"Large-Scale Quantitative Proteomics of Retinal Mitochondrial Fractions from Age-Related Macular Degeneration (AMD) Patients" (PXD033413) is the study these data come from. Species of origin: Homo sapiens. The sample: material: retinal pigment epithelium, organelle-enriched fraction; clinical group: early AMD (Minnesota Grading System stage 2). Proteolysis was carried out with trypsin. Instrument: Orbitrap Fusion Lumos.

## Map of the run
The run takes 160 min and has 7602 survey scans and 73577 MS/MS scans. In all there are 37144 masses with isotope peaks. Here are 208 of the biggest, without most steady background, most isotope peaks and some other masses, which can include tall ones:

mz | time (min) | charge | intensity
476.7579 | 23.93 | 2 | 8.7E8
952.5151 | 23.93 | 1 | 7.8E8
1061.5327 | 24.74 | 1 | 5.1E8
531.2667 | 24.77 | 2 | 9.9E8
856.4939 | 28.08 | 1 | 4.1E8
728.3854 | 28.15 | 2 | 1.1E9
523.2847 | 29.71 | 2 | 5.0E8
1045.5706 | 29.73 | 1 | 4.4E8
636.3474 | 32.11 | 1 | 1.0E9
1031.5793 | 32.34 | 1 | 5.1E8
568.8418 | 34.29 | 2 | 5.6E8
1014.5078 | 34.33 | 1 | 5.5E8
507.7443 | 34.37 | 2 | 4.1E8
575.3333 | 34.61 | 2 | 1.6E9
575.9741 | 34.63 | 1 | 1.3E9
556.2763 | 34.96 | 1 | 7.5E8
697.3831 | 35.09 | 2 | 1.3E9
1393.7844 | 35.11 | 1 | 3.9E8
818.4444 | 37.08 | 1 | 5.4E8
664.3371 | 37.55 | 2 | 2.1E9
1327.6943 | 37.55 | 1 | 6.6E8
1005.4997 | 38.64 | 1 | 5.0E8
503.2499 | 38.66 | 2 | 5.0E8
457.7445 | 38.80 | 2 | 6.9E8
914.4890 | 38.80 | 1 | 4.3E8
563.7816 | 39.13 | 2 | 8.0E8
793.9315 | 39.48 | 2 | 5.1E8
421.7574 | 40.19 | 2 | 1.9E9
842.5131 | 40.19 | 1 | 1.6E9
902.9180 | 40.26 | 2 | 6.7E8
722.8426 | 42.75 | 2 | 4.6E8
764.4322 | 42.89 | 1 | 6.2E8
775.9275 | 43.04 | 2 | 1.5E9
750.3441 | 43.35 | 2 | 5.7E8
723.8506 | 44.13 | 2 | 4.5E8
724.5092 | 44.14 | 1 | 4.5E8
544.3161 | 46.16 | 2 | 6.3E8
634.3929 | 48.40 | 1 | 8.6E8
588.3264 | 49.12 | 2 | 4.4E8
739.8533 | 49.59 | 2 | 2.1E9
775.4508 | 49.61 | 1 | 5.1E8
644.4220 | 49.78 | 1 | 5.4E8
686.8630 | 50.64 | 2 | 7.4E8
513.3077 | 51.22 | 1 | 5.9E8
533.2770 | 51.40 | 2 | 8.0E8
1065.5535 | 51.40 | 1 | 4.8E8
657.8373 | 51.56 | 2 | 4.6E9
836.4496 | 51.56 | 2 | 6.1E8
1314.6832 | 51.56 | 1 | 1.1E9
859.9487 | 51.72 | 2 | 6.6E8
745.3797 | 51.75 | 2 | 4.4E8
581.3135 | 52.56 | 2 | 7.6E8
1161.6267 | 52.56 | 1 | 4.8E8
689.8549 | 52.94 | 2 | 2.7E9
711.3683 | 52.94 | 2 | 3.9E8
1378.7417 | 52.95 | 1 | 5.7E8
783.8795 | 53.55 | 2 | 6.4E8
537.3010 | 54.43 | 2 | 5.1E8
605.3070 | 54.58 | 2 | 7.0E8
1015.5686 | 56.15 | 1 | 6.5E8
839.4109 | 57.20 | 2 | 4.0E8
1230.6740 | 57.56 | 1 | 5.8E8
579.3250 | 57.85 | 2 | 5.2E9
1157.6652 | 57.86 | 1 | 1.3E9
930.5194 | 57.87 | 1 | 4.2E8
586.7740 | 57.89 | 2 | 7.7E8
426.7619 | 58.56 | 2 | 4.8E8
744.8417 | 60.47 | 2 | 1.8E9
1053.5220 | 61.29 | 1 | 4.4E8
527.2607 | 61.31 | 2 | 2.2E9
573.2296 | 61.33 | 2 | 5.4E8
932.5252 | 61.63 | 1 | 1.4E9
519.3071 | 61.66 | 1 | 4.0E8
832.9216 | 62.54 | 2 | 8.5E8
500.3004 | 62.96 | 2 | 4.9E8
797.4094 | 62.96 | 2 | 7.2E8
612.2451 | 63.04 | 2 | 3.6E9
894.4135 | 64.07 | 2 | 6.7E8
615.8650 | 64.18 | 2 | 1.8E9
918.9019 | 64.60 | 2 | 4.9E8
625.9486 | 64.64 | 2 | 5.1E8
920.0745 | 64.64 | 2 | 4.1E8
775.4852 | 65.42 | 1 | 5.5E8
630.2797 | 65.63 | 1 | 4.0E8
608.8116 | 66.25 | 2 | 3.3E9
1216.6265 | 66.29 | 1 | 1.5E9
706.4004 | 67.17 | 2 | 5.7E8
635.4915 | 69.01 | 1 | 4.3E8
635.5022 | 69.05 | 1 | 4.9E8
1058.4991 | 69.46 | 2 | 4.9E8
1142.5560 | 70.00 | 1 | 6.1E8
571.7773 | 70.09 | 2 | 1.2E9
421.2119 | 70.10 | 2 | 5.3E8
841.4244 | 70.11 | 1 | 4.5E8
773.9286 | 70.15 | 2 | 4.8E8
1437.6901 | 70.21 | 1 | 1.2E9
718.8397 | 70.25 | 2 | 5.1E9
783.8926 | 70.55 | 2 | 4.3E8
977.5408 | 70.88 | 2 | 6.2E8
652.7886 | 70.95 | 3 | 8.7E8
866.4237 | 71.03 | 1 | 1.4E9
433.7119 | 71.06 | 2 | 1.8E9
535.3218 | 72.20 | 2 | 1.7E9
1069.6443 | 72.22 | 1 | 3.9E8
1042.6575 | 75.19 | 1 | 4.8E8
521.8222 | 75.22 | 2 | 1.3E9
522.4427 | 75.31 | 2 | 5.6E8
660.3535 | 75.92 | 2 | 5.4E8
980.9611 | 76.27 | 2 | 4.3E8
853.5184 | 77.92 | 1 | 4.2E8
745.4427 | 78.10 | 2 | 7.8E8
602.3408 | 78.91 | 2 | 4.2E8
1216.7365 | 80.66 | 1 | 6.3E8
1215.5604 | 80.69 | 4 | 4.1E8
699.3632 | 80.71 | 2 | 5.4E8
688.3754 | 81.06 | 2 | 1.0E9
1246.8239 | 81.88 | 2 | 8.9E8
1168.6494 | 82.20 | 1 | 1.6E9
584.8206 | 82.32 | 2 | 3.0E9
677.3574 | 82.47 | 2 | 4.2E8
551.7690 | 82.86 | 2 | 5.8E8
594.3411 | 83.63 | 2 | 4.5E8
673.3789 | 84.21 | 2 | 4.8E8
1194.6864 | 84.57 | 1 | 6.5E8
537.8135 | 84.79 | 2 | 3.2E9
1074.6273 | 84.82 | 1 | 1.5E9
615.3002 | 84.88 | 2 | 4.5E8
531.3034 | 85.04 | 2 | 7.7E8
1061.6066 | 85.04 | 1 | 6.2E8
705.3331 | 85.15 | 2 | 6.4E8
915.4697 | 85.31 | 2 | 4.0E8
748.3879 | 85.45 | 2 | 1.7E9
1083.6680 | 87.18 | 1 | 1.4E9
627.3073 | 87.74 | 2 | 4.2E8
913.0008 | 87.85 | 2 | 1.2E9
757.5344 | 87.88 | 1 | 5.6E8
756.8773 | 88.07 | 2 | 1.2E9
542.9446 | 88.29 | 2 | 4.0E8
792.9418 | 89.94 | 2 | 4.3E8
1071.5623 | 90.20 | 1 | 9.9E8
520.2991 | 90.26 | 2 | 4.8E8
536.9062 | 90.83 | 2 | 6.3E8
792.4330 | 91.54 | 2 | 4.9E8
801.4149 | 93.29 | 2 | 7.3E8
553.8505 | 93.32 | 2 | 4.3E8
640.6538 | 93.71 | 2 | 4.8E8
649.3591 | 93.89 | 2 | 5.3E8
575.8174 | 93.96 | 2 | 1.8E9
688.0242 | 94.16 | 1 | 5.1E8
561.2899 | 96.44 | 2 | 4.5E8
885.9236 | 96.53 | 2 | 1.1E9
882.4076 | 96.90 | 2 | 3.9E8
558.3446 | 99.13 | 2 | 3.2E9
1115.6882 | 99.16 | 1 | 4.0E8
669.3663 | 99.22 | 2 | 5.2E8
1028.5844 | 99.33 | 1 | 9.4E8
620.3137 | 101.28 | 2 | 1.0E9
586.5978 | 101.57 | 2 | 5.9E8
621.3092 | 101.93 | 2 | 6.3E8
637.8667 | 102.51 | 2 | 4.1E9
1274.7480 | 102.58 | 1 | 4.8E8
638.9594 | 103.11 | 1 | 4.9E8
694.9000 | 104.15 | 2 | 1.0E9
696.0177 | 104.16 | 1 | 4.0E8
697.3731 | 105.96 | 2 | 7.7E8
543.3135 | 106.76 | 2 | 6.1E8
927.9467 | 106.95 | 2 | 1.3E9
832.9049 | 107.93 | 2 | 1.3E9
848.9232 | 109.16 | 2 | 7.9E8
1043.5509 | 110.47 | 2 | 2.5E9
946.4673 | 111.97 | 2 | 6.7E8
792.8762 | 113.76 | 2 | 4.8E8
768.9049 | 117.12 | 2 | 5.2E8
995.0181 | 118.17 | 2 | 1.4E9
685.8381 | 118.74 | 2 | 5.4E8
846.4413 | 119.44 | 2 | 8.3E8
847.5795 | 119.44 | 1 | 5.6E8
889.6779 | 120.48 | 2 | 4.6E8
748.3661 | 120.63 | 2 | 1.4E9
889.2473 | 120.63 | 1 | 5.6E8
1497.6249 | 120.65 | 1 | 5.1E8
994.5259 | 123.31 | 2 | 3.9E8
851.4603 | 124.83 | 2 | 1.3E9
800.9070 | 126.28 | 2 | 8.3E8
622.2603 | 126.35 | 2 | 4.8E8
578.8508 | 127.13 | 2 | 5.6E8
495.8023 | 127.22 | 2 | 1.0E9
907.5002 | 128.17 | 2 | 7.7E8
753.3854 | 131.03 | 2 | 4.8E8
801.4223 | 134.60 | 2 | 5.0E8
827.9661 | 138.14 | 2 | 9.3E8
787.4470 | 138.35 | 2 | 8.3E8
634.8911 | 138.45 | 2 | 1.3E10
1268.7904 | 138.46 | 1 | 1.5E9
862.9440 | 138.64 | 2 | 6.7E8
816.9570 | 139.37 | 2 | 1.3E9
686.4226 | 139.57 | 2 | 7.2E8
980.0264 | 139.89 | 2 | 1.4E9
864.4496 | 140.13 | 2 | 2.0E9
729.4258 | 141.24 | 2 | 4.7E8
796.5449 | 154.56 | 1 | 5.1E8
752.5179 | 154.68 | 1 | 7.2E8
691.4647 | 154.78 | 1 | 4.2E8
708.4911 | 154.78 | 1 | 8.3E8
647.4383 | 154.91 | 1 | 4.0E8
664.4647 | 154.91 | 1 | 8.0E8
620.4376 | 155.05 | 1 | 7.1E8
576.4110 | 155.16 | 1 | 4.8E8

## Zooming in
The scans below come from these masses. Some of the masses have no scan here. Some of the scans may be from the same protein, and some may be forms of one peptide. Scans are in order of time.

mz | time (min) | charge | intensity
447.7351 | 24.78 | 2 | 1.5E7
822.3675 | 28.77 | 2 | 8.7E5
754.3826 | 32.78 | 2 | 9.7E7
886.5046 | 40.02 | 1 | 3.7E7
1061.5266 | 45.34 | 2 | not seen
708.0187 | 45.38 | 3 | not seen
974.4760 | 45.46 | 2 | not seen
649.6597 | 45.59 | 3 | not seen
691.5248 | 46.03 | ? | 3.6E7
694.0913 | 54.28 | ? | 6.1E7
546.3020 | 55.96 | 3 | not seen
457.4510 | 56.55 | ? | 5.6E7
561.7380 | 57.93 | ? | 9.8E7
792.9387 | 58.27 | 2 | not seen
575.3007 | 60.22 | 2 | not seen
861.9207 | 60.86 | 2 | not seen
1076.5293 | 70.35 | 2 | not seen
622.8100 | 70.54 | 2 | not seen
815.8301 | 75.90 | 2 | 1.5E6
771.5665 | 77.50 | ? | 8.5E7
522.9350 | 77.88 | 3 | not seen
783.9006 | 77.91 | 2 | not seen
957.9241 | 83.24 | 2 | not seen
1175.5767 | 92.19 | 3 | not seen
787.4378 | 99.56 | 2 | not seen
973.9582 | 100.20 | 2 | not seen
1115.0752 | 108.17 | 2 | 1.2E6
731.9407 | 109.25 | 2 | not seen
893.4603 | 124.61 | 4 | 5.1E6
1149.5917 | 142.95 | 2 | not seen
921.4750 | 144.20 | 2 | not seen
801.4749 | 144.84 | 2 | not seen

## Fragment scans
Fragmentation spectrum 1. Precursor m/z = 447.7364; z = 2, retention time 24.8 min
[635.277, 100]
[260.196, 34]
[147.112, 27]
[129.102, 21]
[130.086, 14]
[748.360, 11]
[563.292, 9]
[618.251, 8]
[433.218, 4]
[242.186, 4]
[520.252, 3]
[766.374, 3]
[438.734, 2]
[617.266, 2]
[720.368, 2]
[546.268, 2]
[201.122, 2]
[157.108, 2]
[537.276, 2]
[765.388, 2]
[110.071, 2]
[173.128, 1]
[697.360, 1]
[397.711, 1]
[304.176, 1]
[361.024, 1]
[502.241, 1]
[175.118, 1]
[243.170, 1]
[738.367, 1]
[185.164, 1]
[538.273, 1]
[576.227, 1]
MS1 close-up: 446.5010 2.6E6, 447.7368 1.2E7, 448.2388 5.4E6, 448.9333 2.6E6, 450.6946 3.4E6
Interpreted peaks: 147.112 (y1); 260.196 (y2); 738.367 (y6); 304.176 (b2); 433.218 (b3); 520.252 (b4); 635.277 (b5); 748.360 (b6); 129.102 (y1-18); 130.086 (y1-17); 242.186 (y2-18); 243.170 (y2-17); 502.241 (b4-18); 617.266 (b5-18); 618.251 (b5-17); 720.368 (a6); 438.734 (precursor-18^2+)
Call: RFESDLK
Probability: 99%
Protein: Sodium- and chloride-dependent transporter XTRP3 (SLC6A20, Q9NP91)

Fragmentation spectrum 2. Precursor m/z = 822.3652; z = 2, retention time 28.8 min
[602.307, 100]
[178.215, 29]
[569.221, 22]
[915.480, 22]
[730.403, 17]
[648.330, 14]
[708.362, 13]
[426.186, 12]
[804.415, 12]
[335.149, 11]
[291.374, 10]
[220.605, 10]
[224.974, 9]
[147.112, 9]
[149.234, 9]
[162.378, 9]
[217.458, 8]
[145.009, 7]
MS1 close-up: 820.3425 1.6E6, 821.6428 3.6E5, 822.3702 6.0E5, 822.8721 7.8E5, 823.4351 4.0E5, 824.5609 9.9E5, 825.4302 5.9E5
Interpreted peaks: 335.149 (y2); 602.307 (y5); 730.403 (y6); 915.480 (y8); 569.221 (b5)
Call: [Gln->pyro-Glu]-QDVNEC[Carbamidomethyl]GQKPGLC[Carbamidomethyl]R
Probability: 90%
Protein: Neurogenic locus notch homolog protein 1 (NOTCH1, P46531)

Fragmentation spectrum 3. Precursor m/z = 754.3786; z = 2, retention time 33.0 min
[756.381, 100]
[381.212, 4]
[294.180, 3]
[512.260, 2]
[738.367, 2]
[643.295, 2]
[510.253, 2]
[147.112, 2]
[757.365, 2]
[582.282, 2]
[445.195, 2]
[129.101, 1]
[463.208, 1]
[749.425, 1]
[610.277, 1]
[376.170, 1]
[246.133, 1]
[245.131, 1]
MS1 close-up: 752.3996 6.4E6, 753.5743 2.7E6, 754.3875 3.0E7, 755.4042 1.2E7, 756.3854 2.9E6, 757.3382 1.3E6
Interpreted peaks: 147.112 (y1); 643.295 (y5); 756.381 (y6); 129.101 (y1-18); 738.367 (y6-18)
Call: AFNGKAYLTEHEK
Probability: 75%
Not ruled out: anything else (25%)
Protein: Zinc finger protein 260 (ZNF260, Q3ZCT1), if the peptide is right

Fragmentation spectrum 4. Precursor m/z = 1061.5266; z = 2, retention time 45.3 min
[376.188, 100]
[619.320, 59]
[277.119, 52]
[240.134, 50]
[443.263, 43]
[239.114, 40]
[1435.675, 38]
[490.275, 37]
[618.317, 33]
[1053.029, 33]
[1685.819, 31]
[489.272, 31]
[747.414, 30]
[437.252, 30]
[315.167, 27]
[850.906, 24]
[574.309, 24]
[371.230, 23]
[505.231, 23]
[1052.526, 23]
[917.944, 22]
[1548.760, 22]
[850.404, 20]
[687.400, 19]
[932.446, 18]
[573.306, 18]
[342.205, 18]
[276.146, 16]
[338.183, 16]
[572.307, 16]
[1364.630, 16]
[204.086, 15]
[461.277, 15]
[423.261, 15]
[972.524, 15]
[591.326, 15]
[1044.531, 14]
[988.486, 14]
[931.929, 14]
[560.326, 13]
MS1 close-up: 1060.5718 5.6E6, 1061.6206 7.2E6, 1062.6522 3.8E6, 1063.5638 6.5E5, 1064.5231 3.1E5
Interpreted peaks: 423.261 (y3); 560.326 (y4); 1364.630 (y10); 1435.675 (y11); 1548.760 (y12); 1685.819 (y13); 239.114 (b2); 338.183 (b3); 437.252 (b4); 574.309 (b5); 687.400 (b6); 850.404 (b14^2+); 931.929 (b15^2+); 988.486 (b16^2+); 1052.526 (precursor-18^2+); 1053.029 (precursor-17^2+); 850.906 (b14^2+ 13C)
Call: HTVVHLAC[Carbamidomethyl]IC[Carbamidomethyl]HSFHYIK
Probability: 99%
Protein: Very-long-chain enoyl-CoA reductase (TECR, Q9NZ01)

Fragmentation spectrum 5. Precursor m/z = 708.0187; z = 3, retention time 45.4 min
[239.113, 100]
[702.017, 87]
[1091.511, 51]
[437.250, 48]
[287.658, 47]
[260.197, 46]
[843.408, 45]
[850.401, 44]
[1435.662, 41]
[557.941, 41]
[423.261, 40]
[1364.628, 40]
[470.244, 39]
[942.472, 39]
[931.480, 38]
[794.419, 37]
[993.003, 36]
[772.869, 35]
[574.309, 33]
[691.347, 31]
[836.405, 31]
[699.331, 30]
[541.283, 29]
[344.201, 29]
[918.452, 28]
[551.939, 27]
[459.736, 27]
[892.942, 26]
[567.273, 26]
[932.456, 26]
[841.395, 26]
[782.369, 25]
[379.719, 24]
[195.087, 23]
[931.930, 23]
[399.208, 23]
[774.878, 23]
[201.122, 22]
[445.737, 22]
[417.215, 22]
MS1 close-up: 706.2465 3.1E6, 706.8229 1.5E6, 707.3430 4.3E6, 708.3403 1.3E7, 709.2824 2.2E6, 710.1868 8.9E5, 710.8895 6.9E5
Same neutral mass as scan 4, at another charge and at about the same time. Shared peaks include scan 4's b2, b4, b5, b14^2+, b15^2+, y3, y10 and y11.
Interpreted peaks: 260.197 (y2); 423.261 (y3); 794.419 (y6); 931.480 (y7); 1091.511 (y8); 1364.628 (y10); 1435.662 (y11); 774.878 (y12^2+); 843.408 (y13^2+); 892.942 (y14^2+); 942.472 (y15^2+); 993.003 (y16^2+); 239.113 (b2); 437.250 (b4); 574.309 (b5); 287.658 (b5^2+); 344.201 (b6^2+); 379.719 (b7^2+); 918.452 (b8); 459.736 (b8^2+); 850.401 (b14^2+); 931.930 (b15^2+); 699.331 (b12-18^2+); 772.869 (b13-18^2+); 841.395 (b14-18^2+); 702.017 (precursor-18^3+); 201.122 (internal TV)
Call: HTVVHLAC[Carbamidomethyl]IC[Carbamidomethyl]HSFHYIK
Probability: 99%
Protein: Very-long-chain enoyl-CoA reductase (TECR, Q9NZ01)

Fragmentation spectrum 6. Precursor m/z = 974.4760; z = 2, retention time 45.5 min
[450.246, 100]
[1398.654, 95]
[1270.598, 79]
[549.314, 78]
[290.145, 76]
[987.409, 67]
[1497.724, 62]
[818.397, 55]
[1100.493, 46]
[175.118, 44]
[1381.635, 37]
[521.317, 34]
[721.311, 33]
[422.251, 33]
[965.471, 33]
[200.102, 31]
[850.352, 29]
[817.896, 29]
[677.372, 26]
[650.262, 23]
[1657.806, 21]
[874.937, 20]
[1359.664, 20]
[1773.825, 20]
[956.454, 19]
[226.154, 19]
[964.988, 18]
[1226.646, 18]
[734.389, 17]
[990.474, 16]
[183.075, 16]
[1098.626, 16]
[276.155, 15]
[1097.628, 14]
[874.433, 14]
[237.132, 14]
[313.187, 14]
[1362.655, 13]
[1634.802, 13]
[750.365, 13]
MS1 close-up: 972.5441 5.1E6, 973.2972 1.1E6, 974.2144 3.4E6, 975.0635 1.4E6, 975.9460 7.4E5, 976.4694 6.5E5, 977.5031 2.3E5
Interpreted peaks: 175.118 (y1); 290.145 (y2); 721.311 (y7); 850.352 (y8); 987.409 (y9); 1100.493 (y10); 1270.598 (y12); 1398.654 (y13); 1497.724 (y14); 1634.802 (y15); 817.896 (y15^2+); 874.433 (y16^2+); 200.102 (b2); 313.187 (b3); 450.246 (b4); 549.314 (b5); 677.372 (b6); 734.389 (b7); 1097.628 (b10); 1226.646 (b11); 1657.806 (b16); 1381.635 (y13-17); 183.075 (b2-17); 422.251 (a4); 521.317 (a5); 964.988 (precursor-18^2+); 965.471 (precursor-17^2+); 237.132 (internal HV); 818.397 (y15^2+ 13C); 874.937 (y16^2+ 13C); 1098.626 (b10 13C)
Call: AQLHVQGLLHEAGSTDDR isolated at M+1
Probability: 90%
Protein: Protein spinster homolog 1 (SPNS1, Q9H2V7)

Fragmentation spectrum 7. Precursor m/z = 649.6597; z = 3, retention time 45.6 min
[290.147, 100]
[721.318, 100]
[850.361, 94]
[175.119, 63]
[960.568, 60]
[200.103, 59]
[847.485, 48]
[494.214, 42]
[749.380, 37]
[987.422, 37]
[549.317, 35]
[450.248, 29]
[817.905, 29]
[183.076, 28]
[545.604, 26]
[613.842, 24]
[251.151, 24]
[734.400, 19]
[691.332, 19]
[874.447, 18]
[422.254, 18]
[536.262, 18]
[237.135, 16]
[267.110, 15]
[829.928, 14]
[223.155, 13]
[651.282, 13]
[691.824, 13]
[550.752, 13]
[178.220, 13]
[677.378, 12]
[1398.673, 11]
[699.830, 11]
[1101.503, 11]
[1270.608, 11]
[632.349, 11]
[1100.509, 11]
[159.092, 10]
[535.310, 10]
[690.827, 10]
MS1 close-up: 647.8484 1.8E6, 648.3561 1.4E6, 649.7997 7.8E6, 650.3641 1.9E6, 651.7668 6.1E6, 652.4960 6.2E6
Interpreted peaks: 175.119 (y1); 290.147 (y2); 721.318 (y7); 850.361 (y8); 987.422 (y9); 494.214 (y9^2+); 1100.509 (y10); 550.752 (y10^2+); 1270.608 (y12); 1398.673 (y13); 699.830 (y13^2+); 749.380 (y14^2+); 817.905 (y15^2+); 545.604 (y15^3+); 874.447 (y16^2+); 200.103 (b2); 450.248 (b4); 549.317 (b5); 677.378 (b6); 734.400 (b7); 847.485 (b8); 960.568 (b9); 613.842 (b11^2+); 690.827 (y13-18^2+); 691.332 (y13-17^2+); 183.076 (b2-17); 422.254 (a4); 223.155 (internal LH-28); 237.135 (internal HV); 251.151 (internal LH); 267.110 (internal HE); 1101.503 (y10 13C)
Call: AQLHVQGLLHEAGSTDDR
Probability: 99%
Protein: Protein spinster homolog 1 (SPNS1, Q9H2V7)

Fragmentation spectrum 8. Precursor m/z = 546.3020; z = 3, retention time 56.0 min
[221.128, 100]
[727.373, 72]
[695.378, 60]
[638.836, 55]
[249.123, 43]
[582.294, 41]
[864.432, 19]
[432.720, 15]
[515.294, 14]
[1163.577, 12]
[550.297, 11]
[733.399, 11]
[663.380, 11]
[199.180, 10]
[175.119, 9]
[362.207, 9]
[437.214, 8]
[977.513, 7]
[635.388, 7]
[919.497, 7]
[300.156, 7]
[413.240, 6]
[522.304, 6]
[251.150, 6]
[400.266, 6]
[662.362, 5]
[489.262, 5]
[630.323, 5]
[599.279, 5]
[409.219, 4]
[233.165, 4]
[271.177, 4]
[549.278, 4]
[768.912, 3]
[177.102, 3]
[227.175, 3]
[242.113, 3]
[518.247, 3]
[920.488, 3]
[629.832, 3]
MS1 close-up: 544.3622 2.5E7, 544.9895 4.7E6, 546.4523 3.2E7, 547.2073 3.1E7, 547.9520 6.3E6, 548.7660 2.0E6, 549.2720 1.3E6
Interpreted peaks: nothing assigned
Call: unknown

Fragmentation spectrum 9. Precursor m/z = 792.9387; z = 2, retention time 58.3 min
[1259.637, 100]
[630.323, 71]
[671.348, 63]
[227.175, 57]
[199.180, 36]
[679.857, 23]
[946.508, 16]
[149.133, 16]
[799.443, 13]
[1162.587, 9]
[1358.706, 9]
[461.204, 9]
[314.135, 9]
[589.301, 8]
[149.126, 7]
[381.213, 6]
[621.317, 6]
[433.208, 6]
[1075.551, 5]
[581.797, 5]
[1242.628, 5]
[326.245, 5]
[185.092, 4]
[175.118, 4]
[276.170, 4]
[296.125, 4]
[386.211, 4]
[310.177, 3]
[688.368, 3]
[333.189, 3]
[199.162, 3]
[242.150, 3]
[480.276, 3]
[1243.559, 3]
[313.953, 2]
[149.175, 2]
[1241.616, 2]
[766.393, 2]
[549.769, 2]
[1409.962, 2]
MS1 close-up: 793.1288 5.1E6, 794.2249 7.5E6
Interpreted peaks: 175.118 (y1); 386.211 (y3); 671.348 (y6); 799.443 (y7); 946.508 (y8); 1075.551 (y9); 1162.587 (y10); 581.797 (y10^2+); 1259.637 (y11); 630.323 (y11^2+); 1358.706 (y12); 679.857 (y12^2+); 227.175 (b2); 326.245 (b3); 1241.616 (y11-18); 621.317 (y11-18^2+); 199.180 (a2); 185.092 (internal PS); 276.170 (internal FK); 296.125 (internal PSE-18); 314.135 (internal PSE); 461.204 (internal PSEF); 589.301 (internal PSEFK)
Call: LIVPSEFKPTSPNR
Probability: 99%
Protein: Electrogenic sodium bicarbonate cotransporter 1 (SLC4A4, Q9Y6R1)

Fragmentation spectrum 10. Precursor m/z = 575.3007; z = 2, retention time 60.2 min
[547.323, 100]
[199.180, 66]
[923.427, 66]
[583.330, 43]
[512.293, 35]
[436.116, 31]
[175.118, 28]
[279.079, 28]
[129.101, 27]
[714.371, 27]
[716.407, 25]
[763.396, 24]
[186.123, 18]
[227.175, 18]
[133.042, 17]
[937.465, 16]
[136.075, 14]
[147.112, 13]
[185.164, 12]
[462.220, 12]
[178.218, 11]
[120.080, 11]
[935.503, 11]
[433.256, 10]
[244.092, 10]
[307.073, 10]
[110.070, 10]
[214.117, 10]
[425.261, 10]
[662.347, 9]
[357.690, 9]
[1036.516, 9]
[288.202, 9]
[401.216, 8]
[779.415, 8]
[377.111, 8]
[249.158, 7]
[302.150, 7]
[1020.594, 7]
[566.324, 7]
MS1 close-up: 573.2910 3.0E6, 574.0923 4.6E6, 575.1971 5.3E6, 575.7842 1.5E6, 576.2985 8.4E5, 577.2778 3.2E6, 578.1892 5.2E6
Interpreted peaks: 147.112 (y1); 547.323 (y5); 662.347 (y6); 763.396 (y7); 923.427 (y8); 462.220 (y8^2+); 1036.516 (y9); 227.175 (b2); 129.101 (y1-18); 199.180 (a2); 302.150 (internal PGF); 377.111 (internal C[Carbamidomethyl]TD); 401.216 (internal PGFV); 120.080 (imm. F); 133.042 (imm. C(cam))
Call: LLC[Carbamidomethyl]TDPGFVK
Probability: 99%
Protein: Mast/stem cell growth factor receptor Kit (KIT, P10721)

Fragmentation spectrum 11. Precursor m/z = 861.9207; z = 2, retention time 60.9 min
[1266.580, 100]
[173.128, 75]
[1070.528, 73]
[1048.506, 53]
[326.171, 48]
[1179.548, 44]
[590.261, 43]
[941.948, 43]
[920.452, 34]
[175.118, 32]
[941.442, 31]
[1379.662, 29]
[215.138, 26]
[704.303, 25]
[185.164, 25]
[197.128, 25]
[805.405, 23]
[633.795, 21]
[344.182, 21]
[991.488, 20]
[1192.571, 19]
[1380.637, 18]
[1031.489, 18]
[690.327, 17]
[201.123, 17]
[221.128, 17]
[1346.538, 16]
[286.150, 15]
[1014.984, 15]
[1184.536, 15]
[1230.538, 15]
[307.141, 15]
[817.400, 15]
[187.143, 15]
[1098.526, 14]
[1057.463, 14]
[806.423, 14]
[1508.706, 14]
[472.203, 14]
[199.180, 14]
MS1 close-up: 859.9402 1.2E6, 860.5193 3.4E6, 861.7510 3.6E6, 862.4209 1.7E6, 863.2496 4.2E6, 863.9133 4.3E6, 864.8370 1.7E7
Interpreted peaks: 175.118 (y1); 920.452 (y7); 1048.506 (y8); 1179.548 (y9); 1266.580 (y10); 633.795 (y10^2+); 1379.662 (y11); 1508.706 (y12); 215.138 (b2); 344.182 (b3); 1031.489 (y8-17); 197.128 (b2-18); 326.171 (b3-18); 187.143 (a2); 173.128 (internal LS-28); 201.123 (internal LS)
Call: LTELSMQDEELMKR
Probability: 99%
Protein: Mitochondrial import inner membrane translocase subunit Tim10 (TIMM10, P62072)

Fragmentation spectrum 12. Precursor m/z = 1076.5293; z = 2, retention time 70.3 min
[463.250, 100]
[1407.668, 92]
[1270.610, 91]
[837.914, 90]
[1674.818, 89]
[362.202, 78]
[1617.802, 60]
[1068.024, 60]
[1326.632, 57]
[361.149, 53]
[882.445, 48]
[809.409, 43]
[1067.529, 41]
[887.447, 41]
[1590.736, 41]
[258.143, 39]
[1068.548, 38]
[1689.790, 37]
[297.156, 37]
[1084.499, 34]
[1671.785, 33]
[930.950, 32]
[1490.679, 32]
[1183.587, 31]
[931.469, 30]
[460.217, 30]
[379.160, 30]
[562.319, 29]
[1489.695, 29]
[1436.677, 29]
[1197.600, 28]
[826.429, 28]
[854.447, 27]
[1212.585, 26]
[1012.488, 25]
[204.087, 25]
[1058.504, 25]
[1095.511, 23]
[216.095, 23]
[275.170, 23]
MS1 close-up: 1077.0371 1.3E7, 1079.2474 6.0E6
Interpreted peaks: 275.170 (y2); 362.202 (y3); 463.250 (y4); 562.319 (y5); 826.429 (y7); 1068.548 (y9); 1183.587 (y10); 1270.610 (y11); 1407.668 (y12); 1617.802 (y14); 809.409 (y14^2+); 1674.818 (y15); 837.914 (y15^2+); 887.447 (y16^2+); 1012.488 (y18^2+); 379.160 (b4); 882.445 (b9); 1084.499 (b11); 1197.600 (b12); 1326.632 (b13); 1489.695 (b14); 1590.736 (b15); 1689.790 (b16); 258.143 (y2-17); 361.149 (b4-18); 460.217 (b5-18); 1671.785 (b16-18); 854.447 (a9); 1067.529 (precursor-18^2+); 1068.024 (precursor-17^2+); 216.095 (internal SQ)
Call: GAYSVGPLHSDLEYTVTSQK
Probability: 99%
Protein: BOS complex subunit NOMO2 (NOMO2, Q5JPE7) (or a close relative)

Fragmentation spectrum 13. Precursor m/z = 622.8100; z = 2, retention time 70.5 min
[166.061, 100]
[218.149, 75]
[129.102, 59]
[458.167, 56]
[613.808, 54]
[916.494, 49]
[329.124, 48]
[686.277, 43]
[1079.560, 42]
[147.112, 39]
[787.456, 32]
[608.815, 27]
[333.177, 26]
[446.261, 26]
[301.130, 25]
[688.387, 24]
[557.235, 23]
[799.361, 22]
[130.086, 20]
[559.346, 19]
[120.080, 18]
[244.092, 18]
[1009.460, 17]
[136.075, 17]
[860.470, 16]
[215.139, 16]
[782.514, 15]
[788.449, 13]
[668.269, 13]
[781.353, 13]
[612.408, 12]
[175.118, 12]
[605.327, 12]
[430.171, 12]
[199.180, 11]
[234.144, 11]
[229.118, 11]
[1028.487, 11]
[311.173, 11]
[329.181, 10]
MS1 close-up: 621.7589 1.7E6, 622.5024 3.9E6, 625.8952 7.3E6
Interpreted peaks: 147.112 (y1); 218.149 (y2); 333.177 (y3); 446.261 (y4); 559.346 (y5); 688.387 (y6); 787.456 (y7); 916.494 (y8); 1079.560 (y9); 166.061 (b1); 329.124 (b2); 458.167 (b3); 557.235 (b4); 686.277 (b5); 799.361 (b6); 129.102 (y1-18); 130.086 (y1-17); 668.269 (b5-18); 781.353 (b6-18); 1009.460 (b8-18); 301.130 (a2); 430.171 (a3); 613.808 (precursor-18^2+); 229.118 (internal EV); 136.075 (imm. Y)
Call: [Formyl]-HYEVEILDAK
Probability: 90%
Protein: Very-long-chain enoyl-CoA reductase (TECR, Q9NZ01)

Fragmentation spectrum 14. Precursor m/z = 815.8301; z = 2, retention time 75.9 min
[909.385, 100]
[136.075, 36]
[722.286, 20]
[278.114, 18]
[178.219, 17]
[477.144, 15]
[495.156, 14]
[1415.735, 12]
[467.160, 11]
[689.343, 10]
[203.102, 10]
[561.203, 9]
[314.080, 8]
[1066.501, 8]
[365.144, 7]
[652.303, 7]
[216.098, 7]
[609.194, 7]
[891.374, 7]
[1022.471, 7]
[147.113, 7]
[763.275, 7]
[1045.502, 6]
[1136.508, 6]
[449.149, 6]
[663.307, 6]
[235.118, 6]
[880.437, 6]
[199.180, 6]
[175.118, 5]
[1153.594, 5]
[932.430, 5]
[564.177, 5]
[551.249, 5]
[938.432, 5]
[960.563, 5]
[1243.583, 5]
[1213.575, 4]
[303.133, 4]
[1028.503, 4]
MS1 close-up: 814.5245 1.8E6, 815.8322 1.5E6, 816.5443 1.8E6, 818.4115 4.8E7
Interpreted peaks: 147.113 (y1); 551.249 (y5); 652.303 (y6); 909.385 (y8); 1022.471 (y9); 1136.508 (y10); 495.156 (b4); 609.194 (b5); 722.286 (b6); 891.374 (y8-18); 314.080 (b3-18); 477.144 (b4-18); 467.160 (a4); 278.114 (internal YN); 365.144 (internal SYN); 561.203 (internal PC[Carbamidomethyl]TSD); 136.075 (imm. Y)
Call: C[Pyro-carbamidomethyl]TSYNIPC[Carbamidomethyl]TSDMAK
Probability: 40%
Not ruled out: anything else (60%)
Protein: Protein transport protein Sec24C (SEC24C, P53992), if the peptide is right

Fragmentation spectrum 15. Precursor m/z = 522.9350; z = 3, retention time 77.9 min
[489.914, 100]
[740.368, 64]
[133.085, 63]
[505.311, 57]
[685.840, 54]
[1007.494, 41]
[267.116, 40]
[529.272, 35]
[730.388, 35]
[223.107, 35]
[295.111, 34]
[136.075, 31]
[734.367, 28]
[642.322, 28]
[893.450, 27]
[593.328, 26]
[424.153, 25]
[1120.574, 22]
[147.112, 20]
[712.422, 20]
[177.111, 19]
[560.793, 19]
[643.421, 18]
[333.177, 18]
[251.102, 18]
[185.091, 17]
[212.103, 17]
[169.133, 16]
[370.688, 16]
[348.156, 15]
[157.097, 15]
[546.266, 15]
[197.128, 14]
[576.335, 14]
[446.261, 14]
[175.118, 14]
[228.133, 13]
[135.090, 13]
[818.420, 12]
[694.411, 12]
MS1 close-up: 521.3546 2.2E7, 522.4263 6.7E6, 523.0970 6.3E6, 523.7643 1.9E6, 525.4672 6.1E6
Interpreted peaks: 147.112 (y1); 333.177 (y3); 446.261 (y4); 593.328 (y5); 730.388 (y6); 893.450 (y7); 1007.494 (y8); 1120.574 (y9); 560.793 (y9^2+); 642.322 (y10^2+); 685.840 (y11^2+); 734.367 (y12^2+); 489.914 (y12^3+); 197.128 (b2); 169.133 (a2); 348.156 (internal PSY); 136.075 (imm. Y)
Call: VPSYLNYHFLGEK
Probability: 99%
Protein: Frizzled-1 (FZD1, Q9UP38)

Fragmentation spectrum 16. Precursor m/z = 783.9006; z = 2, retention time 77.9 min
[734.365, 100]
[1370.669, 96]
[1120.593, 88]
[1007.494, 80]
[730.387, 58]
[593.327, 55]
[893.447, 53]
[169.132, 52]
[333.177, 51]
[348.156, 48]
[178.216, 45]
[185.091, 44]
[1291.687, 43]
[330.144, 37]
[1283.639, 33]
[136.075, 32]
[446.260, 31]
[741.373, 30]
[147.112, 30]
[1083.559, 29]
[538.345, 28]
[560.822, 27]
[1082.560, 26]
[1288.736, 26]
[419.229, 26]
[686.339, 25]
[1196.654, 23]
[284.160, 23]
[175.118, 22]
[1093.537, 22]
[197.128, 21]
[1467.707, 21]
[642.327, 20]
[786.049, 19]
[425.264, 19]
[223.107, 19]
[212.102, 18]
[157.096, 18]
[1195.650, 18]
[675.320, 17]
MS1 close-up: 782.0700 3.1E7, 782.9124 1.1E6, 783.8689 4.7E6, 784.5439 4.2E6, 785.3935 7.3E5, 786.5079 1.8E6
The same neutral mass as scan 15, in a different charge state and at about the same time. Recurring here: scan 15's y3, y4, y5, y6, y7, y8, y10^2+ and y12^2+.
Interpreted peaks: 147.112 (y1); 333.177 (y3); 446.260 (y4); 593.327 (y5); 730.387 (y6); 893.447 (y7); 1007.494 (y8); 1283.639 (y10); 642.327 (y10^2+); 1370.669 (y11); 734.365 (y12^2+); 197.128 (b2); 284.160 (b3); 169.132 (a2); 157.096 (internal PS-28); 185.091 (internal PS); 330.144 (internal PSY-18); 348.156 (internal PSY); 136.075 (imm. Y)
Call: VPSYLNYHFLGEK
Probability: 99%
Protein: Frizzled-1 (FZD1, Q9UP38)

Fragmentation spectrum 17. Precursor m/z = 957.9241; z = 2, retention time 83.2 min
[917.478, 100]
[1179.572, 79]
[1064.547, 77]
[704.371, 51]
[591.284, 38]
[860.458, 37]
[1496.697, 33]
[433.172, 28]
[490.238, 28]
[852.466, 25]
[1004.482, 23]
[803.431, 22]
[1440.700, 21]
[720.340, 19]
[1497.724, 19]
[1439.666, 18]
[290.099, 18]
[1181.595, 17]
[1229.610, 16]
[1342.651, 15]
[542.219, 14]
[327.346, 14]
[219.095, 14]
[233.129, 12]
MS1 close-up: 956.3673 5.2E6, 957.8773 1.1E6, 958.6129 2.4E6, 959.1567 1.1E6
Interpreted peaks: 490.238 (y4); 591.284 (y5); 704.371 (y6); 803.431 (y7); 860.458 (y8); 917.478 (y9); 1064.547 (y10); 1179.572 (y11); 1342.651 (y12); 1439.666 (y13); 720.340 (y13^2+); 1496.697 (y14); 290.099 (b3); 433.172 (internal GPYD)
Call: SDSEGPYDFGGVLTNSNR
Probability: 99%
Protein: Protein SCAI (SCAI, Q8N9R8)

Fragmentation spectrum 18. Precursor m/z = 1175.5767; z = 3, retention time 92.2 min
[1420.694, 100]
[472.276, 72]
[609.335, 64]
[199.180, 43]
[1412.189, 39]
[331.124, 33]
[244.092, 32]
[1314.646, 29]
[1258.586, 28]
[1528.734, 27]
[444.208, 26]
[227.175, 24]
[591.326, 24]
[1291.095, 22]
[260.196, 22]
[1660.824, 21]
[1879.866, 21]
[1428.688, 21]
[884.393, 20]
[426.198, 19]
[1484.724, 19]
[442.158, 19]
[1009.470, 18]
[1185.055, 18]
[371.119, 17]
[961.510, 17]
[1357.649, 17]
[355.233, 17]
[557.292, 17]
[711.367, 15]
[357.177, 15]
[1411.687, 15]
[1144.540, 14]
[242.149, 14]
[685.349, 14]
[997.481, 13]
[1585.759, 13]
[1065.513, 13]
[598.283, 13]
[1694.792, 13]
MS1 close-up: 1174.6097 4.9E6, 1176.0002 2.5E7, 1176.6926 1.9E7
Interpreted peaks: 260.196 (y2); 472.276 (y4); 609.335 (y5); 884.393 (y7); 997.481 (y8); 1144.540 (y9); 1258.586 (y10); 1357.649 (y11); 1428.688 (y12); 1694.792 (y14); 1879.866 (y16); 1065.513 (y18^2+); 1314.646 (y23^2+); 1420.694 (y25^2+); 1484.724 (y27^2+); 1585.759 (y29^2+); 227.175 (b2); 355.233 (b3); 557.292 (b5); 685.349 (b7); 591.326 (y5-18); 1412.189 (y25-17^2+); 199.180 (a2); 242.149 (internal LQ); 244.092 (internal QD); 331.124 (internal QDS); 357.177 (internal LQD); 444.208 (internal LQDS); 598.283 (internal PDGTLN)
Call: LLQDSGAPDGTLNIIHGQHEAVNFIC[Carbamidomethyl]DHPDIK
Probability: 99%
Protein: Methylmalonate-semialdehyde/malonate-semialdehyde dehydrogenase [acylating], mitochondrial (ALDH6A1, Q02252)

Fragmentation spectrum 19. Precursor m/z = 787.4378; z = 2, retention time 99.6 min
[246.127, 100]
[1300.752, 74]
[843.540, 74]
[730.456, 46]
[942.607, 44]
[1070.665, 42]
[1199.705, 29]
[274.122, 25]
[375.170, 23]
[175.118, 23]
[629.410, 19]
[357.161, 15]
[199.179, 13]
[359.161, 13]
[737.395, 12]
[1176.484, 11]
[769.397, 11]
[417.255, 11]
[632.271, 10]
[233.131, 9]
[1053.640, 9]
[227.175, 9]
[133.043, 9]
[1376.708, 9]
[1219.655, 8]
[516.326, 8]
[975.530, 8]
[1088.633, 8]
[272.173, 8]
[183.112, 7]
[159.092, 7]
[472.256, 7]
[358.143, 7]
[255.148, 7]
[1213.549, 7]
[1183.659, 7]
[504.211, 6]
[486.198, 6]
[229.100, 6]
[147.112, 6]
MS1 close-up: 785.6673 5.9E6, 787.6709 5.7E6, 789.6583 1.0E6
Interpreted peaks: 175.118 (y1); 417.255 (y3); 516.326 (y4); 629.410 (y5); 730.456 (y6); 843.540 (y7); 942.607 (y8); 1070.665 (y9); 1199.705 (y10); 1300.752 (y11); 274.122 (b2); 375.170 (b3); 504.211 (b4); 632.271 (b5); 1053.640 (y9-17); 357.161 (b3-18); 486.198 (b4-18); 133.043 (a1); 246.127 (a2)
Call: C[Carbamidomethyl]ITEQVLTLVNKR
Probability: 99%
Protein: Dolichyl-diphosphooligosaccharide--protein glycosyltransferase subunit 1 (RPN1, P04843)

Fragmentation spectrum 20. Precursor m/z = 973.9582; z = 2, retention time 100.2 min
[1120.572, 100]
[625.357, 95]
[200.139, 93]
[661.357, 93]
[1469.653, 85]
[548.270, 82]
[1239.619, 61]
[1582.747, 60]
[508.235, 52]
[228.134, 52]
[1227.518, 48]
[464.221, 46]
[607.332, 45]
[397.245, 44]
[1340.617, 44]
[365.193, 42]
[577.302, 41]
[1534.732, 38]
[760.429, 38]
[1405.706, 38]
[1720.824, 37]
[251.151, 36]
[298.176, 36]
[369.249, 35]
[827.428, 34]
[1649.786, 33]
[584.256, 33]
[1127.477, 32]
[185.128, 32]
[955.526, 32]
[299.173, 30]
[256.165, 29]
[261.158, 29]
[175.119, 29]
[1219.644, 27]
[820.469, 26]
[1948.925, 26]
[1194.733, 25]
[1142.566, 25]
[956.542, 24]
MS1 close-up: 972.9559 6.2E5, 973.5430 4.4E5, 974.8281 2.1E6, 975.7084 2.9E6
Interpreted peaks: 175.119 (y1); 508.235 (y4); 1227.518 (y10); 1340.617 (y11); 1469.653 (y12); 1582.747 (y13); 228.134 (b2); 365.193 (b3); 607.332 (b5); 200.139 (a2)
Call: NLHLELTETC[Carbamidomethyl]LDMMAR
Probability: 90%
Protein: Tuberin (TSC2, P49815)
Further peaks fit a co-eluting peptide: NLADEDAVSC[Carbamidomethyl]LVLGTENK (2+), giving 261.158 (y2); 299.173 (b3); 548.270 (y5); 661.357 (y6); 1120.572 (y10); 1219.644 (y11); 1405.706 (y13)

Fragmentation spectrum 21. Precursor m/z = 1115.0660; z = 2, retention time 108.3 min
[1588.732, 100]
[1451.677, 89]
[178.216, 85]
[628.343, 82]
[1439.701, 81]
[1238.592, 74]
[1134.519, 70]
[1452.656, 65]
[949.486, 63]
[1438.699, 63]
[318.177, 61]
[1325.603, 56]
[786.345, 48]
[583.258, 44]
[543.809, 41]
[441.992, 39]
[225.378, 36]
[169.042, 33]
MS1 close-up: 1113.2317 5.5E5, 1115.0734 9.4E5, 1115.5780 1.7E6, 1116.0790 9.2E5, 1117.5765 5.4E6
Interpreted peaks: 318.177 (y3); 1134.519 (y10); 1451.677 (y13); 1588.732 (y14); 949.486 (y17^2+); 786.345 (y14-17^2+)
Call: FALPVLHGFITMHSC[Carbamidomethyl]SINGK
Probability: 90%
Protein: Phosphatidylinositol-3-phosphatase SAC1 (SACM1L, Q9NTJ5)

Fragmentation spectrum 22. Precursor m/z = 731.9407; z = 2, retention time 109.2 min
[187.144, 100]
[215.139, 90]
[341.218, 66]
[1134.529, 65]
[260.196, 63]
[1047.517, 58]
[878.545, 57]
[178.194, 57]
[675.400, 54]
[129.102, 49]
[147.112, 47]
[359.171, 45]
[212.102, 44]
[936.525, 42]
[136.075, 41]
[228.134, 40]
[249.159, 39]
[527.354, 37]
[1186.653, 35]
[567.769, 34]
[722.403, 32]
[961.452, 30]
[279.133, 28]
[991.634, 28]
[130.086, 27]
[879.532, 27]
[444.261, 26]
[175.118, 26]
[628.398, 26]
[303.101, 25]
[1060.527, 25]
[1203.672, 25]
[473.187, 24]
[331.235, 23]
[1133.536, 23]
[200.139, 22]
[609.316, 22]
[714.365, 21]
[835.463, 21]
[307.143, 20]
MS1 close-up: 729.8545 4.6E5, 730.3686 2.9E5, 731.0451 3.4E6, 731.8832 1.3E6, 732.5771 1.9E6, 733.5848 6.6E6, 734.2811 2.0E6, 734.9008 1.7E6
Interpreted peaks: 147.112 (y1); 260.196 (y2); 331.235 (y3); 527.354 (y5); 628.398 (y6); 878.545 (y8); 991.634 (y9); 675.400 (y12^2+); 722.403 (b6); 936.525 (b8); 1203.672 (b11); 129.102 (y1-18); 130.086 (y1-17); 1186.653 (b11-17); 359.171 (internal PNF); 609.316 (internal PNFLH)
Call: IPNFLHLTPVAIK
Probability: 98%
Protein: Small ribosomal subunit protein mS35 (MRPS35, P82673)

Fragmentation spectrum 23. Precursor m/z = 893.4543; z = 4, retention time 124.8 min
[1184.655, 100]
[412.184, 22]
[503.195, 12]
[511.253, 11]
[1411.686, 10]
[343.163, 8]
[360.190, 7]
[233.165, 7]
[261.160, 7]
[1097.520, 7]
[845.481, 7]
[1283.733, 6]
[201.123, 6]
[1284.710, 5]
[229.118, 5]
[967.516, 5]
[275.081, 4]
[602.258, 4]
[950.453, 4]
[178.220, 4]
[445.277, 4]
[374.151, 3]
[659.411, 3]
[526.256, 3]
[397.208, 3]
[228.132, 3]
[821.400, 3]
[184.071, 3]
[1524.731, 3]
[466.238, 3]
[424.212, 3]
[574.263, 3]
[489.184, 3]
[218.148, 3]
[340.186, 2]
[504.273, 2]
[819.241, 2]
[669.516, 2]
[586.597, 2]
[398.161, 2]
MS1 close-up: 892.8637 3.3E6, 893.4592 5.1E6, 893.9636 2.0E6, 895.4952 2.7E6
Interpreted peaks: nothing assigned
Call: unknown

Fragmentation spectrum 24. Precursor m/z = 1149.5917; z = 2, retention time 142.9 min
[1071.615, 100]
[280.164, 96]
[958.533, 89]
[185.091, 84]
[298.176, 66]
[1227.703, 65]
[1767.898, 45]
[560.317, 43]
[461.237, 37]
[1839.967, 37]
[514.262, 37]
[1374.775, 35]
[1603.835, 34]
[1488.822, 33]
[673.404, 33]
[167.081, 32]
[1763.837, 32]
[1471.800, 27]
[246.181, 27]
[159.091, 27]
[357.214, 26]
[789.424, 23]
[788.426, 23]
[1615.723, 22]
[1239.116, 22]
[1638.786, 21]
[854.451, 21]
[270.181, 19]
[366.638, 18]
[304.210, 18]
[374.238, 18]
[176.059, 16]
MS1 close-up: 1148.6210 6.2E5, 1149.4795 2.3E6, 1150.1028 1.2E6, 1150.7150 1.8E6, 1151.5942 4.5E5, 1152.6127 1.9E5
Interpreted peaks: nothing assigned
Call: no reliable match

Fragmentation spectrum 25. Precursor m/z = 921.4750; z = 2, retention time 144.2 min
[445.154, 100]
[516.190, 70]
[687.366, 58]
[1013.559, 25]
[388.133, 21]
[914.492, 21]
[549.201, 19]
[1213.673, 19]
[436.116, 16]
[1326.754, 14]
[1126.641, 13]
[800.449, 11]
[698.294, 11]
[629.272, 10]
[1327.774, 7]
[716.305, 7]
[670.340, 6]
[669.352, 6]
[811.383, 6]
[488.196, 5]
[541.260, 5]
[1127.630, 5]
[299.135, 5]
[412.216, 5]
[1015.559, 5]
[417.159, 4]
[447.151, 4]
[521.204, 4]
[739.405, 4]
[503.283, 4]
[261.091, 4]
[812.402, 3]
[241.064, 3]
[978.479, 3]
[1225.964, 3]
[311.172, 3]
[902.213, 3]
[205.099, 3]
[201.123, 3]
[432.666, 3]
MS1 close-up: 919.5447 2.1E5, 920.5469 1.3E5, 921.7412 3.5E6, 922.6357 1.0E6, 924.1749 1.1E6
Interpreted peaks: 503.283 (y4); 687.366 (y6); 800.449 (y7); 914.492 (y8); 1013.559 (y9); 1126.641 (y10); 1213.673 (y11); 1326.754 (y12); 241.064 (b2); 388.133 (b3); 445.154 (b4); 516.190 (b5); 629.272 (b6); 716.305 (b7); 669.352 (y6-18); 670.340 (y6-17); 698.294 (b7-18); 811.383 (b8-18); 417.159 (a4); 488.196 (a5); 201.123 (internal LS); 299.135 (internal PSN); 412.216 (internal NLPS); 541.260 (internal PSNLE)
Call: C[Pyro-carbamidomethyl]PFGALSIVNLPSNLEK
Probability: 75%
Not ruled out: anything else (25%)
Protein: ATP-binding cassette sub-family E member 1 (ABCE1, P61221), if the peptide is right

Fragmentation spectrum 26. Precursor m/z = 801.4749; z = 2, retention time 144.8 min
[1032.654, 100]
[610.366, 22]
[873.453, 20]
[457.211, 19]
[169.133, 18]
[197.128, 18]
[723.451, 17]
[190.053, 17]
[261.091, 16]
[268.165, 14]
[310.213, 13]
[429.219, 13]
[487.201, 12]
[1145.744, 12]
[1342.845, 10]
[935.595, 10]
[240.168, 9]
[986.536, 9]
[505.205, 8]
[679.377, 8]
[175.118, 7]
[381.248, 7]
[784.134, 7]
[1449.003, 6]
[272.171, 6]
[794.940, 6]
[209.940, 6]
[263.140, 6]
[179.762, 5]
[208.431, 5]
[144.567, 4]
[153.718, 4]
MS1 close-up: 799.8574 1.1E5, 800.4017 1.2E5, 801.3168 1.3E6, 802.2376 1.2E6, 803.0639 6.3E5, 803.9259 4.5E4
Interpreted peaks: 175.118 (y1); 272.171 (y2); 610.366 (y5); 723.451 (y6); 935.595 (y8); 1032.654 (y9); 1145.744 (y10); 190.053 (b1); 261.091 (b2); 457.211 (b4); 429.219 (a4); 169.133 (internal PV-28); 197.128 (internal PV); 268.165 (internal APV); 310.213 (internal PVL); 381.248 (internal APVL)
Call: [Acetyl]-M[Oxidation]APVLPLVLPLQPR
Probability: 99%
Protein: Rod outer segment membrane protein 1 (ROM1, Q03395)

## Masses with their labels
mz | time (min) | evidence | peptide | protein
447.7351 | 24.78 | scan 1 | RFESDLK | SLC6A20
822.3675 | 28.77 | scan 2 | [Gln->pyro-Glu]-QDVNEC[Carbamidomethyl]GQKPGLC[Carbamidomethyl]R | NOTCH1
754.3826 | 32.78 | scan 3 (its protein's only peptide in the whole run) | AFNGKAYLTEHEK (uncertain) | ZNF260, if the peptide is right (rests on one peptide)
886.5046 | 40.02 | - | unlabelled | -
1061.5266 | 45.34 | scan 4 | HTVVHLAC[Carbamidomethyl]IC[Carbamidomethyl]HSFHYIK | TECR
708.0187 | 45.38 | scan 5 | HTVVHLAC[Carbamidomethyl]IC[Carbamidomethyl]HSFHYIK | TECR
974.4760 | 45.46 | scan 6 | AQLHVQGLLHEAGSTDDR isolated at M+1 | SPNS1
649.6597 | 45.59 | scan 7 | AQLHVQGLLHEAGSTDDR | SPNS1
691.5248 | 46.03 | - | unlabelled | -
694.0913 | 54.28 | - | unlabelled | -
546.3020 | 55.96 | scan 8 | unlabelled | -
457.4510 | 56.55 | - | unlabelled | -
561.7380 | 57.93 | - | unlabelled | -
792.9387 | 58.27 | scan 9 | LIVPSEFKPTSPNR | SLC4A4
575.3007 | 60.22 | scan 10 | LLC[Carbamidomethyl]TDPGFVK | KIT
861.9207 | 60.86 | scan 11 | LTELSMQDEELMKR | TIMM10
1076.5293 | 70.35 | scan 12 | GAYSVGPLHSDLEYTVTSQK | NOMO2 (or a close relative)
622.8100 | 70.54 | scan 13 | [Formyl]-HYEVEILDAK | TECR
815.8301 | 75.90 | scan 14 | C[Pyro-carbamidomethyl]TSYNIPC[Carbamidomethyl]TSDMAK (only a guess) | SEC24C, if the peptide is right
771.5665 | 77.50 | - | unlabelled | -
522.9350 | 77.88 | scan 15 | VPSYLNYHFLGEK | FZD1
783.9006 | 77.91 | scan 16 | VPSYLNYHFLGEK | FZD1
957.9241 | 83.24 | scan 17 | SDSEGPYDFGGVLTNSNR | SCAI
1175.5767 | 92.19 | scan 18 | LLQDSGAPDGTLNIIHGQHEAVNFIC[Carbamidomethyl]DHPDIK | ALDH6A1
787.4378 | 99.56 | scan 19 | C[Carbamidomethyl]ITEQVLTLVNKR | RPN1
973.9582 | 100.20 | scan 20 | NLHLELTETC[Carbamidomethyl]LDMMAR | TSC2
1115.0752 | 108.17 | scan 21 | FALPVLHGFITMHSC[Carbamidomethyl]SINGK | SACM1L
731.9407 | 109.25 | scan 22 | IPNFLHLTPVAIK | MRPS35
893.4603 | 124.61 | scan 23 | unlabelled | -
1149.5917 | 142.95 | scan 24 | unlabelled | -
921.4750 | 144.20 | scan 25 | C[Pyro-carbamidomethyl]PFGALSIVNLPSNLEK (uncertain) | ABCE1, if the peptide is right
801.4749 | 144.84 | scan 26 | [Acetyl]-M[Oxidation]APVLPLVLPLQPR | ROM1

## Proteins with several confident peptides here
- Scans 4, 5 and 13: 2 peptides of Very-long-chain enoyl-CoA reductase (TECR, Q9NZ01). These scans cover residues 3-12 and 124-140 of its 308 residues.